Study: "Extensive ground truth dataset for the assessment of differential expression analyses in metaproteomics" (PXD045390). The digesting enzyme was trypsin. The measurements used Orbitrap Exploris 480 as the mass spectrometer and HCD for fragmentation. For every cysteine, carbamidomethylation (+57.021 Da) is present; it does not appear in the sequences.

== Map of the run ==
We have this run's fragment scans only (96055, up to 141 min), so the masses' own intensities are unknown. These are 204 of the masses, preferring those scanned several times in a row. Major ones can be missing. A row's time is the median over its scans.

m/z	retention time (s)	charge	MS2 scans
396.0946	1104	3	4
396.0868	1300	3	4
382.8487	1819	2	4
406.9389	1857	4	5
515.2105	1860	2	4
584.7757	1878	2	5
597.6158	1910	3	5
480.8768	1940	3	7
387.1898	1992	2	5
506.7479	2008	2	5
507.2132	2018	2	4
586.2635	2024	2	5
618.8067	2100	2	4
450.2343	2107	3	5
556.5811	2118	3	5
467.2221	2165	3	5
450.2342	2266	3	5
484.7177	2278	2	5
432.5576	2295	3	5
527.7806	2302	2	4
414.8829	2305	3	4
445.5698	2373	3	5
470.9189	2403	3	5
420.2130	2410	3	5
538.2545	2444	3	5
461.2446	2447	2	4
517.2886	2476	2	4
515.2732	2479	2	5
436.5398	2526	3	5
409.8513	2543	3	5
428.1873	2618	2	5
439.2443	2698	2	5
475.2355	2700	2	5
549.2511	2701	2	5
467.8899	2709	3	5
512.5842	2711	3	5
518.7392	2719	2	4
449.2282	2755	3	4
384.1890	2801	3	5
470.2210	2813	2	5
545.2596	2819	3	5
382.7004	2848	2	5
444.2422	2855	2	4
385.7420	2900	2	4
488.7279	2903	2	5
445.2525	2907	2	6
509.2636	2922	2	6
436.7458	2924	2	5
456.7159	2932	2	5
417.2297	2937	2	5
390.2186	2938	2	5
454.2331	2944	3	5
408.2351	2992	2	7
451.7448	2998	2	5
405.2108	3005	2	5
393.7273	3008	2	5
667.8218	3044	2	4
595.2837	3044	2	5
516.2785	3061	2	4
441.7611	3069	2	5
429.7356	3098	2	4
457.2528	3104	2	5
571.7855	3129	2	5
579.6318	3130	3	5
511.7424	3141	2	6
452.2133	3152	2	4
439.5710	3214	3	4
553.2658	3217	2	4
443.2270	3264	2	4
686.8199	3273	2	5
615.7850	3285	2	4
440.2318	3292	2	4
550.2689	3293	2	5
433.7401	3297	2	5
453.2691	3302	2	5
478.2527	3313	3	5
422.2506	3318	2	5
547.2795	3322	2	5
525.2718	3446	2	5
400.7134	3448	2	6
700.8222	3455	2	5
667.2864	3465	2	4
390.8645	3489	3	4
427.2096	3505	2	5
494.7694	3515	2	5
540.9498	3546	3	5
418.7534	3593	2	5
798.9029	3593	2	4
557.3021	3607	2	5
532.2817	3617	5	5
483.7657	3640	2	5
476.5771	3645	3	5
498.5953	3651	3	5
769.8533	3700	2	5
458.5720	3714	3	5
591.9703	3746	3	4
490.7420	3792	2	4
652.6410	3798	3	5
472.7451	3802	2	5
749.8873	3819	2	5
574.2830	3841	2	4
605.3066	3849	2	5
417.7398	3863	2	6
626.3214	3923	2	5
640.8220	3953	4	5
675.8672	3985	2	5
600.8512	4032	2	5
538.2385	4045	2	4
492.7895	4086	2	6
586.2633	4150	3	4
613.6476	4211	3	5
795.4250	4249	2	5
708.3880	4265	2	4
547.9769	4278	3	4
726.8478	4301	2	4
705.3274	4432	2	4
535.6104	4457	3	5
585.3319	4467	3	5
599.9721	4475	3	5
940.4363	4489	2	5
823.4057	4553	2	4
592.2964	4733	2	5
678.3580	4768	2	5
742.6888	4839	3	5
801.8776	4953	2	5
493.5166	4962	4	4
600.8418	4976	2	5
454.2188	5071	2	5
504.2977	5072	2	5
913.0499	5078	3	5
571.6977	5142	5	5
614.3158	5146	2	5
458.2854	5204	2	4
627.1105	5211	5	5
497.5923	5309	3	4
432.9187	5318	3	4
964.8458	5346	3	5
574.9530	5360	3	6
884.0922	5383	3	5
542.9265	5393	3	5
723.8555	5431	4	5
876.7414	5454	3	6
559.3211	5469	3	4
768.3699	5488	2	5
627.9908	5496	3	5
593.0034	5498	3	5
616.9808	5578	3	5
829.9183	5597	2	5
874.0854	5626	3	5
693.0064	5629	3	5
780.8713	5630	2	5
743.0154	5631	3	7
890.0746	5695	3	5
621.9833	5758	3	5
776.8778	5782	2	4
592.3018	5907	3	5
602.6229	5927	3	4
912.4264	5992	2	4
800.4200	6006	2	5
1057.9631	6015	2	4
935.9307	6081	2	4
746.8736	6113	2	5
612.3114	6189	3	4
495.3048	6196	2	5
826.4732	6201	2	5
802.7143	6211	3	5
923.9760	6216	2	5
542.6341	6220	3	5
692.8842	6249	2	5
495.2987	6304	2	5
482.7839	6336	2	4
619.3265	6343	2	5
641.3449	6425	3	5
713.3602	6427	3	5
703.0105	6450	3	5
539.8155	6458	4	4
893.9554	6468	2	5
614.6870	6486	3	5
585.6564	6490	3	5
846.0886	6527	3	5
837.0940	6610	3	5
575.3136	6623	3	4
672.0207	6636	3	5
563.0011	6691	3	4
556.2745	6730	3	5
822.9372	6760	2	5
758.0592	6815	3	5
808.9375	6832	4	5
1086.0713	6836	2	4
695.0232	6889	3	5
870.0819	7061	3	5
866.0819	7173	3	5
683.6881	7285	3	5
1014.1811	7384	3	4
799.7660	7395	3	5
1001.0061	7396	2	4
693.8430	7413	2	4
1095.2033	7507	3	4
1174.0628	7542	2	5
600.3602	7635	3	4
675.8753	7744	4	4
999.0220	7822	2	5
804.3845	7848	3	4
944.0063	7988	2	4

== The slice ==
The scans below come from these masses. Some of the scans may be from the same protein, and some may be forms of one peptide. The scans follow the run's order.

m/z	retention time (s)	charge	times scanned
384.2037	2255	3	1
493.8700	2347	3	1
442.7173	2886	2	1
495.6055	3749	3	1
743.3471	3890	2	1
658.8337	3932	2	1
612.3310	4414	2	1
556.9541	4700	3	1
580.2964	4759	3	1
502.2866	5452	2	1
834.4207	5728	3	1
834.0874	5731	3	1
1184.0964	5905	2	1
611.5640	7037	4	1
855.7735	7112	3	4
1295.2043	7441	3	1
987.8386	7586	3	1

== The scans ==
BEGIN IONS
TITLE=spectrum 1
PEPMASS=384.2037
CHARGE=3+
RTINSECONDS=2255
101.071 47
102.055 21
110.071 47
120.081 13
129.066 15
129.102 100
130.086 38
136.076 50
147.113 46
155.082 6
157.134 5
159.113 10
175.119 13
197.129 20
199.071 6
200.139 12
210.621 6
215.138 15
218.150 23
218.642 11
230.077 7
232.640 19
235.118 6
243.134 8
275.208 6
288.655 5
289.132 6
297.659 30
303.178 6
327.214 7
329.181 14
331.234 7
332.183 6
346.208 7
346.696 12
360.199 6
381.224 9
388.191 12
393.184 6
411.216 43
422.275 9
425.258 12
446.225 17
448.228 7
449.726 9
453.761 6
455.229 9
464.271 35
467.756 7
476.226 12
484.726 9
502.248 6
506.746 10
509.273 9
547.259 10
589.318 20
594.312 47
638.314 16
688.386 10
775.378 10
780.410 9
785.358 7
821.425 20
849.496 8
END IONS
Matches:
* GAIESVPHGQR - 0.99
Annotation:
- y1 +R, 175.119
- y2 +Q, 303.178
- y3 +G, 360.199
- y5 +PH, 594.312
- y5^2, 297.659
- y7 +SV, 780.410
- y8^2 +E, 455.229
- b2 +GA, 129.066
- y8-H2O^2, 446.225
- a2, 101.071
- E immonium, 102.055
- H immonium, 110.071
Likely co-fragmented peptide: M[+15.9949]NIHEYQAK (3+), giving y1 147.113, y2 218.150, y3 346.208, y4 509.273, y5 638.314, y6 775.378

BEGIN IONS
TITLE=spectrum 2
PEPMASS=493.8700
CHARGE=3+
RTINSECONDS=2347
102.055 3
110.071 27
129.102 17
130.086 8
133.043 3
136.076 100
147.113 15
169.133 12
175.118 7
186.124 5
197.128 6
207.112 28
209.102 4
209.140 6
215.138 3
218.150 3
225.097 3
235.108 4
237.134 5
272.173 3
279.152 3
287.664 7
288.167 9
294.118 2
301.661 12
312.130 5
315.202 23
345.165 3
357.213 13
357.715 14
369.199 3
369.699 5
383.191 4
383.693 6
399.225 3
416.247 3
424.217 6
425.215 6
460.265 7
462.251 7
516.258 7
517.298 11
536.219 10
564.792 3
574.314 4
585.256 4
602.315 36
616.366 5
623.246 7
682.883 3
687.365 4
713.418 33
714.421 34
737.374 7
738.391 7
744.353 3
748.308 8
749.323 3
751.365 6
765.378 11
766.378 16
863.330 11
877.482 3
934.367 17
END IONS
Matches:
* AYSSHADYCYSR - 0.99
Annotation:
- y1 +R, 175.118
- y3 +YS, 425.215
- y5 +YC, 748.308
- y6 +D, 863.330
- y7 +A, 934.367
- y8^2 +H, 536.219
- y10^2 +SS, 623.246
- b2 +AY, 235.108
- a2, 207.112
- internal-SSH-H2O, 294.118
- internal-SSH, 312.130
- H immonium, 110.071
- C(cam) immonium, 133.043
- Y immonium, 136.076
Likely co-fragmented peptide: NPRPHYPVTTPAK (3+), giving y1 147.113, y2 218.150, y3 315.202, y4 416.247, y5 517.298, b5 602.315, y6 616.366, y7 713.418, b6 765.378

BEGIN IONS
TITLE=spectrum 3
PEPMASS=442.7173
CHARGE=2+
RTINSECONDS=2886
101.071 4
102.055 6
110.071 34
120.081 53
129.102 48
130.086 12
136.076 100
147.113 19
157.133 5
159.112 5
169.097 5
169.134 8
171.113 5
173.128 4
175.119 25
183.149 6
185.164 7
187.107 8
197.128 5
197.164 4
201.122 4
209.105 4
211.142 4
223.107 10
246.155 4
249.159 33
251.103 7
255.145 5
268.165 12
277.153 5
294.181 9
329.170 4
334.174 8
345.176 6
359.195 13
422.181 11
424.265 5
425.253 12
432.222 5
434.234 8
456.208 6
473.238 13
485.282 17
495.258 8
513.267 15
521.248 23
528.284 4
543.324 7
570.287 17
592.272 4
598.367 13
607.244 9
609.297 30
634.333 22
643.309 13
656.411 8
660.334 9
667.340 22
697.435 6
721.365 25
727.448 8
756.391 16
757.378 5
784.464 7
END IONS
Matches:
* YSIVCSR - 0.99
Annotation:
- y1 +R, 175.119
- y3 +CS, 422.181
- y4 +V, 521.248
- y5 +I, 634.333
- y6 +S, 721.365
- b2 +YS, 251.103
- a2, 223.107
- Y immonium, 136.076
Likely co-fragmented peptide: KTDPAFPPNPDK (3+), giving y1 147.113, b3 345.176, y4 473.238, b5 513.267, y5 570.287, b6 660.334, y6 667.340

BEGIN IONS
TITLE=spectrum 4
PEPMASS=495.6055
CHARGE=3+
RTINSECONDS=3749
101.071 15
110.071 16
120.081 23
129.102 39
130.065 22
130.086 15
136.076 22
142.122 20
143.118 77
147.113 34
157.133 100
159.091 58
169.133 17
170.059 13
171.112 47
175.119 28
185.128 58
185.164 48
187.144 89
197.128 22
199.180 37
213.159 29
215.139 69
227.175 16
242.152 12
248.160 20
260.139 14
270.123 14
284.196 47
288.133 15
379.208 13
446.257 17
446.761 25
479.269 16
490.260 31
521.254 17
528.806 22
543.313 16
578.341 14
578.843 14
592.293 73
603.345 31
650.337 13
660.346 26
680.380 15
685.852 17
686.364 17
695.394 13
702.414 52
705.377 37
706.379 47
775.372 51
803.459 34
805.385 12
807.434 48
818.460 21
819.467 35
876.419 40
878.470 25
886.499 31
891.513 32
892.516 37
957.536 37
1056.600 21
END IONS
Matches:
* LLGGEERLEEALR - 0.40
Annotation:
- y1 +R, 175.119
- y12^2, 686.364
- b2 +LL, 227.175
- b3 +G, 284.196
- b9-H2O^2, 490.260
- a2, 199.180
Likely co-fragmented peptide: GILIAASDTK (2+), giving y1 147.113, b2 171.112, y2 248.160, y5 521.254, y6 592.293, y7 705.377, y8 818.460

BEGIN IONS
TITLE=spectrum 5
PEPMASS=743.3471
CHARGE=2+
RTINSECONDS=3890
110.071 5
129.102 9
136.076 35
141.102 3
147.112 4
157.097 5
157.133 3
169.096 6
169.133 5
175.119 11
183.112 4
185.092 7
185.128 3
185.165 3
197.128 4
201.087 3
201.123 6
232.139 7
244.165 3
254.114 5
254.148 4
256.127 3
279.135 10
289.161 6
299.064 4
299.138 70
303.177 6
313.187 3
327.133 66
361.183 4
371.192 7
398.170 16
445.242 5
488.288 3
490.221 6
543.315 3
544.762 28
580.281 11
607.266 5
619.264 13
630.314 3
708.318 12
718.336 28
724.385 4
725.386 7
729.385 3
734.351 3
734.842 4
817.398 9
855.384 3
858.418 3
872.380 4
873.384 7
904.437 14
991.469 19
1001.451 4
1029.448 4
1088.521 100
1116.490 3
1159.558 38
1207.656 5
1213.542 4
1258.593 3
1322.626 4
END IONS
Matches:
* YYAPSSVVEEEGR - 0.99
Annotation:
- y1 +R, 175.119
- y2 +G, 232.139
- y3 +E, 361.183
- y4 +E, 490.221
- y5 +E, 619.264
- y6 +V, 718.336
- y7 +V, 817.398
- y8 +S, 904.437
- y9 +S, 991.469
- y10 +P, 1088.521
- y10^2, 544.762
- y11 +A, 1159.558
- y11^2, 580.281
- y12 +Y, 1322.626
- b2 +YY, 327.133
- b3 +A, 398.170
- a2, 299.138
- internal-AP-CO, 141.102
- internal-PS-CO, 157.097
- internal-AP, 169.096
- internal-PS, 185.092
- internal-APS, 256.127
- internal-PSSV, 371.192
- Y immonium, 136.076

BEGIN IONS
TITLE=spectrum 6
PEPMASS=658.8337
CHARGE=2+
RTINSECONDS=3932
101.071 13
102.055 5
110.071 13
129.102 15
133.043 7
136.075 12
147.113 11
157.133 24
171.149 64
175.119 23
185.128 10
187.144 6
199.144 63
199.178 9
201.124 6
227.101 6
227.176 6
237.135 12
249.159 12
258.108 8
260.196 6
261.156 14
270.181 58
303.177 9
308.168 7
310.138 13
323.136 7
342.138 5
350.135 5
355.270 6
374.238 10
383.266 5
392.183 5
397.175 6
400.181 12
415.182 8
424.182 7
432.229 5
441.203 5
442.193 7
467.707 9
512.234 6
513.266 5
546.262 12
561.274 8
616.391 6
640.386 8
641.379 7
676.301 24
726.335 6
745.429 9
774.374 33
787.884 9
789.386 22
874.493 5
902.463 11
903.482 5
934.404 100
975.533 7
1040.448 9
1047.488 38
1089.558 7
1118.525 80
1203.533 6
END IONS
Matches:
* VVAICDLNEQR - 0.99
Annotation:
- y1 +R, 175.119
- y2 +Q, 303.177
- y4 +NE, 546.262
- y6 +DL, 774.374
- y7 +C, 934.404
- y7^2, 467.707
- y8 +I, 1047.488
- y9 +A, 1118.525
- b2 +VV, 199.144
- b3 +A, 270.181
- b4 +I, 383.266
- a2, 171.149
- a4, 355.270
- internal-AI-CO, 157.133
- internal-AI, 185.128
- internal-EQ, 258.108
- Q immonium, 101.071
- E immonium, 102.055
- C(cam) immonium, 133.043

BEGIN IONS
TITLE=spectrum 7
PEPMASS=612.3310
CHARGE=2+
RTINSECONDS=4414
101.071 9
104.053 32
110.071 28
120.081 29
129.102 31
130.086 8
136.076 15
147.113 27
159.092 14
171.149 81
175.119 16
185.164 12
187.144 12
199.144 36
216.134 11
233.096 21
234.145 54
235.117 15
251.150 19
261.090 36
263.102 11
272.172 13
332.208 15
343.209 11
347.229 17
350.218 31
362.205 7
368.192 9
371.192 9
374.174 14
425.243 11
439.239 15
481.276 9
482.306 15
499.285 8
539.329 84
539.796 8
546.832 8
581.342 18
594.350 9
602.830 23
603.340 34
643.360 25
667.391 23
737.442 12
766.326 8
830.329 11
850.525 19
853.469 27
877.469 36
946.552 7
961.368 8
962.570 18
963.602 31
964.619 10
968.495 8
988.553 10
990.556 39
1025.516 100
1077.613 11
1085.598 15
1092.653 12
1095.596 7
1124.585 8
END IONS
Matches:
* VVGDWQPVAPR - 0.99
Annotation:
- y1 +R, 175.119
- y2 +P, 272.172
- y3 +A, 343.209
- y5 +PV, 539.329
- y6 +Q, 667.391
- y7 +W, 853.469
- y8 +D, 968.495
- y9 +G, 1025.516
- y10 +V, 1124.585
- b2 +VV, 199.144
- b4 +GD, 371.192
- a2, 171.149
- Q immonium, 101.071
- W immonium, 159.092

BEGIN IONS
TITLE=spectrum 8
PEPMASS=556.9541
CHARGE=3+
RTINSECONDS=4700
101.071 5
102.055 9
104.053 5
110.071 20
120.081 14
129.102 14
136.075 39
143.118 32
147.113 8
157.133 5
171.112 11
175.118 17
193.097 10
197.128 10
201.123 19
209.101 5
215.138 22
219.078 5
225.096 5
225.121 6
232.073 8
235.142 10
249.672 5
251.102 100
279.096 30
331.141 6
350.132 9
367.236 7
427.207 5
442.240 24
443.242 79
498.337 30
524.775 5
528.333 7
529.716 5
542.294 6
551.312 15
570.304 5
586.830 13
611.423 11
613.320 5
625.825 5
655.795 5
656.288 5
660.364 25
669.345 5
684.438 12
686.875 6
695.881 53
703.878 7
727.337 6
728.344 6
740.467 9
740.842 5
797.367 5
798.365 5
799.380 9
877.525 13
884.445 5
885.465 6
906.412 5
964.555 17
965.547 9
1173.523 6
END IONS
Matches:
* DYAFAHSHELPIIR - 0.99
Annotation:
- y1 +R, 175.118
- y4 +PII, 498.337
- y4^2, 249.672
- y5 +L, 611.423
- y6 +E, 740.467
- y7 +H, 877.525
- y8 +S, 964.555
- y9^2 +H, 551.312
- y10^2 +A, 586.830
- y11^2 +F, 660.364
- y12^2 +A, 695.881
- b2 +DY, 279.096
- b3 +A, 350.132
- b9^2, 529.716
- y12-H2O^2, 686.875
- a2, 251.102
- internal-AH, 209.101
- internal-HS, 225.096
- internal-AFAH, 427.207
- E immonium, 102.055
- H immonium, 110.071
- F immonium, 120.081
- Y immonium, 136.075

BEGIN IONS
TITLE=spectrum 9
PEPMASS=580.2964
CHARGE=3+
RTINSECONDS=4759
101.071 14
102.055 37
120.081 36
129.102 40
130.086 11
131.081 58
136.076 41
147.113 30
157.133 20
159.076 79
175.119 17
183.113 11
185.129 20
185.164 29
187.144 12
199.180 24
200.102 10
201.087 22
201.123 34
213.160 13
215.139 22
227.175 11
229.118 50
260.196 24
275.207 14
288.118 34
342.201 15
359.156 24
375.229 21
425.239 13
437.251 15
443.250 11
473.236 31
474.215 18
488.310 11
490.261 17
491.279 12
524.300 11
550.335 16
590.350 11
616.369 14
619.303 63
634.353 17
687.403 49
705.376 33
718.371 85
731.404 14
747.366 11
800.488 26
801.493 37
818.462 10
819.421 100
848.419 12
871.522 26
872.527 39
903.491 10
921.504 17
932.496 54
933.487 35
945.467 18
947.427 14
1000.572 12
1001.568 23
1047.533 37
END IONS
Matches: no reliable match
Seems to contain ions of: SAEALAQLDLK (2+), giving y1 147.113, b2 159.076, y2 260.196, b3 288.118, b4 359.156, y4 488.310, y5 616.369, y6 687.403, y7 800.488, y8 871.522, y9 1000.572

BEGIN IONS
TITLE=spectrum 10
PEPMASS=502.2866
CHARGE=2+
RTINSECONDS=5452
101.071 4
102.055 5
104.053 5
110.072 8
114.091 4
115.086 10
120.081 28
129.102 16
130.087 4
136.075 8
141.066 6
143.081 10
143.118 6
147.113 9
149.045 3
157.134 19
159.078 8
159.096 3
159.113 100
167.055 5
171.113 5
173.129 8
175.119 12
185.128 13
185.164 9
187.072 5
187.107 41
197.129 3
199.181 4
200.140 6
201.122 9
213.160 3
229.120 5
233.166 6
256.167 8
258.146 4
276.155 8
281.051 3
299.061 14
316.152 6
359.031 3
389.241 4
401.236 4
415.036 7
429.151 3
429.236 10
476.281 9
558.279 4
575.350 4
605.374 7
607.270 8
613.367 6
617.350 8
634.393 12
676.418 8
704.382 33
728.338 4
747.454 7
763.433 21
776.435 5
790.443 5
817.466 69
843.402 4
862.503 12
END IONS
Matches:
* SVLSDLIEK - 0.90
Annotation:
- y1 +K, 147.113
- y2 +E, 276.155
- y3 +I, 389.241
- y5 +DL, 617.350
- y6 +S, 704.382
- y7 +L, 817.466
- b2 +SV, 187.107
- y1-H2O, 129.102
- y1-NH3, 130.087
- y2-H2O, 258.146
- a2, 159.113
- internal-LS-CO, 173.129
- internal-VL-CO, 185.164
- internal-LS, 201.122
- internal-VL, 213.160
- internal-DL, 229.120
- internal-LSD, 316.152
- internal-LSDL, 429.236
- E immonium, 102.055

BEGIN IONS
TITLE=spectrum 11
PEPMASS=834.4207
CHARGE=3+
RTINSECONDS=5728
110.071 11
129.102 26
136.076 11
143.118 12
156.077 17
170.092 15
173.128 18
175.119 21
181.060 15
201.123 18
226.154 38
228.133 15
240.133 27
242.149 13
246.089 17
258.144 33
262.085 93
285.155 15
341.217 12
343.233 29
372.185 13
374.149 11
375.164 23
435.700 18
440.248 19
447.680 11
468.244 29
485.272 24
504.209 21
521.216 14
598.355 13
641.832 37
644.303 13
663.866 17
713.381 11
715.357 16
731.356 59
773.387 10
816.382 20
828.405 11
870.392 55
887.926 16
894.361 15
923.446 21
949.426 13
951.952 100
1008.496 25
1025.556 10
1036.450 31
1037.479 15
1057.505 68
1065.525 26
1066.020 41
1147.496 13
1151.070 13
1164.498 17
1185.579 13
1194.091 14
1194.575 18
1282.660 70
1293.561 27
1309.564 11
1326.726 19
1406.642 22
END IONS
Matches:
* ISGLNLGADDYVPKPCSPGELAAR selected as M+1 - 0.99
Annotation:
- y1 +R, 175.119
- y10, 1057.505
- y12 +PK, 1282.660
- y12^2, 641.832
- y16^2, 887.926
- y17^2 +A, 923.446
- y18^2 +G, 951.952
- y19^2 +L, 1008.496
- y20^2 +N, 1065.525
- y23^2 +SGL, 1194.091
- b2 +IS, 201.123
- b3 +G, 258.144
- b5 +LN, 485.272
- b6 +L, 598.355
- y23-NH3^2, 1185.579
- b3-H2O, 240.133
- b5-NH3, 468.244
- a2, 173.128
- precursor-NH3^3, 828.405
- internal-LGA, 242.149
- internal-GLN, 285.155
- internal-LNL, 341.217
- internal-SGLN, 372.185
- Y immonium, 136.076
- y20^2 M+1, 1066.020

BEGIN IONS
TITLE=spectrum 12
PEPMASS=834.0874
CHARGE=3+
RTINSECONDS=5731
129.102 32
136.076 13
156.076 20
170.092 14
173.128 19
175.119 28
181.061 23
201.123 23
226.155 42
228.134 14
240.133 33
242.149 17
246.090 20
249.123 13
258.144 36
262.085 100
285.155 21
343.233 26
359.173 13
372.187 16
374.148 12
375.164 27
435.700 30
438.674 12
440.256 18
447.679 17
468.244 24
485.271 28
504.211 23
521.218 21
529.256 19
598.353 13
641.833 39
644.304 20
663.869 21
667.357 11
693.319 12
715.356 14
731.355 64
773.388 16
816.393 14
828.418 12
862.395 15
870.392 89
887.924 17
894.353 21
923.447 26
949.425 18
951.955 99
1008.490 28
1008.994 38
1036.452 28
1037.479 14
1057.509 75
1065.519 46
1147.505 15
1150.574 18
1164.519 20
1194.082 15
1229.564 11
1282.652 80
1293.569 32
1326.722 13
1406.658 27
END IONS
Matches:
* ISGLNLGADDYVPKPCSPGELAAR - 0.90
Annotation:
- y1 +R, 175.119
- y10, 1057.509
- y10^2, 529.256
- y12 +PK, 1282.652
- y12^2, 641.833
- y16^2, 887.924
- y17^2 +A, 923.447
- y18^2 +G, 951.955
- y19^2 +L, 1008.490
- y20^2 +N, 1065.519
- y22^2 +GL, 1150.574
- y23^2 +S, 1194.082
- b2 +IS, 201.123
- b3 +G, 258.144
- b5 +LN, 485.271
- b6 +L, 598.353
- b3-H2O, 240.133
- b5-NH3, 468.244
- a2, 173.128
- precursor-NH3^3, 828.418
- internal-LGA, 242.149
- internal-GLN, 285.155
- internal-SGLN, 372.187
- Y immonium, 136.076
- y19^2 M+1, 1008.994
Likely co-fragmented peptide: NM[+15.9949]IEQSSMPIFM[+15.9949]AH (2+), giving y1 156.076, b2 262.085, y3 374.148, b4 504.211, y4 521.218, y6 731.355, y7 862.395, y8 949.425, y9 1036.452, b10 1147.505, y10 1164.519

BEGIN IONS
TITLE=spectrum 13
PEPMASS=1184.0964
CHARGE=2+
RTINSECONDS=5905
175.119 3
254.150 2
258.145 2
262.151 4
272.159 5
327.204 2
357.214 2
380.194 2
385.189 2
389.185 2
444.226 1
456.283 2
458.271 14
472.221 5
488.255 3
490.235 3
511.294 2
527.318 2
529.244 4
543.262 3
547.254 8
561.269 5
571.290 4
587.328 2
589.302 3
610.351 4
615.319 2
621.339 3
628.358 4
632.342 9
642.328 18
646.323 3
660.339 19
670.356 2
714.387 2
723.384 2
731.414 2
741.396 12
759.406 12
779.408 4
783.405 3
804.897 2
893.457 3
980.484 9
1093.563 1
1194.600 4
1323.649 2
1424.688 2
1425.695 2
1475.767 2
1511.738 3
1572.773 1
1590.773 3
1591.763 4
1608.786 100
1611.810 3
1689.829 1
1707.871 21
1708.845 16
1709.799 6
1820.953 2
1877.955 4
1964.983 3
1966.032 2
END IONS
Matches: unidentified

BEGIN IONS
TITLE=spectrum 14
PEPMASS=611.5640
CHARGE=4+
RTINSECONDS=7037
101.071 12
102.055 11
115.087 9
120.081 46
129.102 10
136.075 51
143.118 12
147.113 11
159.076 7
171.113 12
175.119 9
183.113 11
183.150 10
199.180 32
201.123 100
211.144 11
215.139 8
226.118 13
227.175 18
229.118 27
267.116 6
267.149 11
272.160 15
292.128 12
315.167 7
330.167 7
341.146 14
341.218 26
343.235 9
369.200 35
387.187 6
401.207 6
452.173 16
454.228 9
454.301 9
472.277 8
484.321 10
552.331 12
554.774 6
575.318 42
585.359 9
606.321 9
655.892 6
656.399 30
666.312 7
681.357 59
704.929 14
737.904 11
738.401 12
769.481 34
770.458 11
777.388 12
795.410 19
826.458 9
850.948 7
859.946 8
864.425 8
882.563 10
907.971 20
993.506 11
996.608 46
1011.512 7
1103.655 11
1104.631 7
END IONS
Matches:
* DLTGLEPQDLPDIRPWLDHGR - 0.99
Annotation:
- y1 +R, 175.119
- y3 +HG, 369.200
- y9^2, 575.318
- y11^2 +PD, 681.357
- y12^2 +L, 737.904
- y13^2 +D, 795.410
- y15^2 +PQ, 907.971
- b2 +DL, 229.118
- b3 +T, 330.167
- b4 +G, 387.187
- a2, 201.123
- internal-LTG, 272.160
- internal-PQD, 341.146
- internal-PQDL, 454.228
- internal-PQDLPD, 666.312
- Q immonium, 101.071
- E immonium, 102.055
- y12^2 M+1, 738.401

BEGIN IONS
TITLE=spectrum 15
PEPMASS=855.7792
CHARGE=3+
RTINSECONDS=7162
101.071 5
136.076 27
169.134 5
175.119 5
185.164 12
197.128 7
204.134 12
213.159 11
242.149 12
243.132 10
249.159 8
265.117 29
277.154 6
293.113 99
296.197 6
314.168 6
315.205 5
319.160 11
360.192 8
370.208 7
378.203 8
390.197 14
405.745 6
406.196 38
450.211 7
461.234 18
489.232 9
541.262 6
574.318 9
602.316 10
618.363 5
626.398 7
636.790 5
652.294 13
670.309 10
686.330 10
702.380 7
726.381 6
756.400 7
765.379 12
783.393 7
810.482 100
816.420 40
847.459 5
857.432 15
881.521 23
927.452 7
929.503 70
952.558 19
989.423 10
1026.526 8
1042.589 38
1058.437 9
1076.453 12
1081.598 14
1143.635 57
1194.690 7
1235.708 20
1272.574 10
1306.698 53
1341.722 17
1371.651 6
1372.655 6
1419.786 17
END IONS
Matches:
* IVCDESDGLSPVVLEAAPSPQLLR - 0.90
Annotation:
- y1 +R, 175.119
- y5, 626.398
- y7 +PS, 810.482
- y7^2, 405.745
- y8 +A, 881.521
- y9 +A, 952.558
- y10 +E, 1081.598
- y11 +L, 1194.690
- b2 +IV, 213.159
- b9, 989.423
- b10 +S, 1076.453
- b12 +PV, 1272.574
- b13 +V, 1371.651
- b10-H2O, 1058.437
- a2, 185.164
- internal-PVV, 296.197
- Q immonium, 101.071
- b13 M+1, 1372.655
Likely co-fragmented peptide: YEIYTIINQLAADGK (2+), giving y2 204.134, b2 293.113, y3 319.160, y4 390.197, b3 406.196, y5 461.234, y6 574.318, b5 670.309, y7 702.380, b6 783.393, y8 816.420, y9 929.503, y10 1042.589, y11 1143.635, y12 1306.698, y13 1419.786

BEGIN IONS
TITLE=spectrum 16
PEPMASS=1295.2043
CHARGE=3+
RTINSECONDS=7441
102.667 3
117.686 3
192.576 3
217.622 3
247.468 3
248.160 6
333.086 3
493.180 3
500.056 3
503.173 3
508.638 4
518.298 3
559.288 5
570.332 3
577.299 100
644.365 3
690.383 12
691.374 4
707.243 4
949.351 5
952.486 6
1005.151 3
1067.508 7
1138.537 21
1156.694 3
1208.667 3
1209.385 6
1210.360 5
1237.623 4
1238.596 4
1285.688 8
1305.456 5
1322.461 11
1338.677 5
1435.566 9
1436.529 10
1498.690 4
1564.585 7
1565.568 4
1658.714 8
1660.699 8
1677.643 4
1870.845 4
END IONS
Matches: none found
Seems to contain ions of: GCGAENCTEDDIIELTNGCICCTVADDFIPTMTK (3+), giving y2 248.160, y5 577.299, y6 690.383, y8 952.486, y9 1067.508, y10 1138.537, b11 1209.385, b12 1322.461, y13 1498.690, b14 1564.585, y14 1658.714

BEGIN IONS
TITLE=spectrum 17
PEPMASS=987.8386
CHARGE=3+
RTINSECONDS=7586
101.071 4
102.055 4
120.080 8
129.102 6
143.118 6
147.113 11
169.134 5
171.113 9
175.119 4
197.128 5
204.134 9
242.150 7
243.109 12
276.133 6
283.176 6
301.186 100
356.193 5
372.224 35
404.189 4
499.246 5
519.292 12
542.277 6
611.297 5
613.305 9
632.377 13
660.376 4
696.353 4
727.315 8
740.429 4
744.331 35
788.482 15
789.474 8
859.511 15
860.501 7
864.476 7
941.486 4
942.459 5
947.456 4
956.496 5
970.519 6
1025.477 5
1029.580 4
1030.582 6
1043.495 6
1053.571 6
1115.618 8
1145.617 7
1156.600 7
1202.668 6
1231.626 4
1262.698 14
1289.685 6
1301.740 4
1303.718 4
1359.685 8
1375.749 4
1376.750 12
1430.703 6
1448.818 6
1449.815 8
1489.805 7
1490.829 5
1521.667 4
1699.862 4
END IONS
Matches:
* AVAEGANMPTTIEATELFQQAGVLFAPGK - 0.99
Annotation:
- y1 +K, 147.113
- y2 +G, 204.134
- y3 +P, 301.186
- y4 +A, 372.224
- y5 +F, 519.292
- y6 +L, 632.377
- y9 +AGV, 859.511
- y11 +QQ, 1115.618
- y12 +F, 1262.698
- b2 +AV, 171.113
- b3 +A, 242.150
- b6 +EGA, 499.246
- b8 +NM, 744.331
- y1-H2O, 129.102
- y3-H2O, 283.176
- b8-NH3, 727.315
- b11-H2O, 1025.477
- a2, 143.118
- internal-GAN, 243.109
- internal-FQ, 276.133
- internal-QAGV, 356.193
- internal-FQQ, 404.189
- Q immonium, 101.071
- E immonium, 102.055
- F immonium, 120.080

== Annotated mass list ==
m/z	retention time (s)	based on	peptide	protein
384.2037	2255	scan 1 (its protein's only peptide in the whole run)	GAIESVPHGQR	Transmembrane permease component of ABC transporter (Q1MFN0) (rests on one peptide)
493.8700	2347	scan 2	AYSSHADYCYSR	Lectin-like protein BA14k (Q1MF15)
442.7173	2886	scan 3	YSIVCSR	Lectin-like protein BA14k (Q1MF15)
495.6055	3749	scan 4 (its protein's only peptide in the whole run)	LLGGEERLEEALR (only a guess)	Helix-turn-helix domain-containing protein (A0AAD1NZT5), if the peptide is right (rests on one peptide)
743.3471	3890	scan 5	YYAPSSVVEEEGR	leuS1
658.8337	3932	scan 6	VVAICDLNEQR	GFO/IDH/MocA family oxidoreductase (Q1MN70)
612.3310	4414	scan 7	VVGDWQPVAPR	GFO/IDH/MocA family oxidoreductase (Q1MN70)
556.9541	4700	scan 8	DYAFAHSHELPIIR	leuS1
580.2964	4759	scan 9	not assigned	-
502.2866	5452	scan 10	SVLSDLIEK	hycE
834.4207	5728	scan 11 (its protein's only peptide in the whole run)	ISGLNLGADDYVPKPCSPGELAAR selected as M+1	Two-component response regulator transcriptional regulatory protein (Q1M7L6) (rests on one peptide)
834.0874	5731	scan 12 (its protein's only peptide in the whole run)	ISGLNLGADDYVPKPCSPGELAAR	Two-component response regulator transcriptional regulatory protein (Q1M7L6) (rests on one peptide)
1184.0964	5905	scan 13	not assigned	-
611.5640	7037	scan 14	DLTGLEPQDLPDIRPWLDHGR	hycE
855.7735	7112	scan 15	IVCDESDGLSPVVLEAAPSPQLLR	leuS1
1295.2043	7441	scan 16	not assigned	-
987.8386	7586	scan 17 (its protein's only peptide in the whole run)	AVAEGANMPTTIEATELFQQAGVLFAPGK	gdhA (rests on one peptide)

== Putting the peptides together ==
- Scans 2 and 3: 2 peptides of Lectin-like protein BA14k (RL2969, Q1MF15, Rhizobium johnstonii). These scans cover residues 54-60 and 126-137 of its 159 residues.
- Scans 5, 8 and 15: 3 peptides of Leucine--tRNA ligase 1 (leuS1, Q1MFI6, Rhizobium johnstonii). These scans cover residues 345-358, 582-594 and 665-688 of its 838 residues.
- Scans 6 and 7: 2 peptides of GFO/IDH/MocA family oxidoreductase (RL0094, Q1MN70, Rhizobium johnstonii). These scans cover residues 31-41 and 283-293 of its 357 residues.
- Scans 10 and 14: 2 peptides of Formate hydrogenlyase subunit 5 (hycE, Q1M694, Rhizobium johnstonii). These scans cover residues 2-10 and 97-117 of its 504 residues.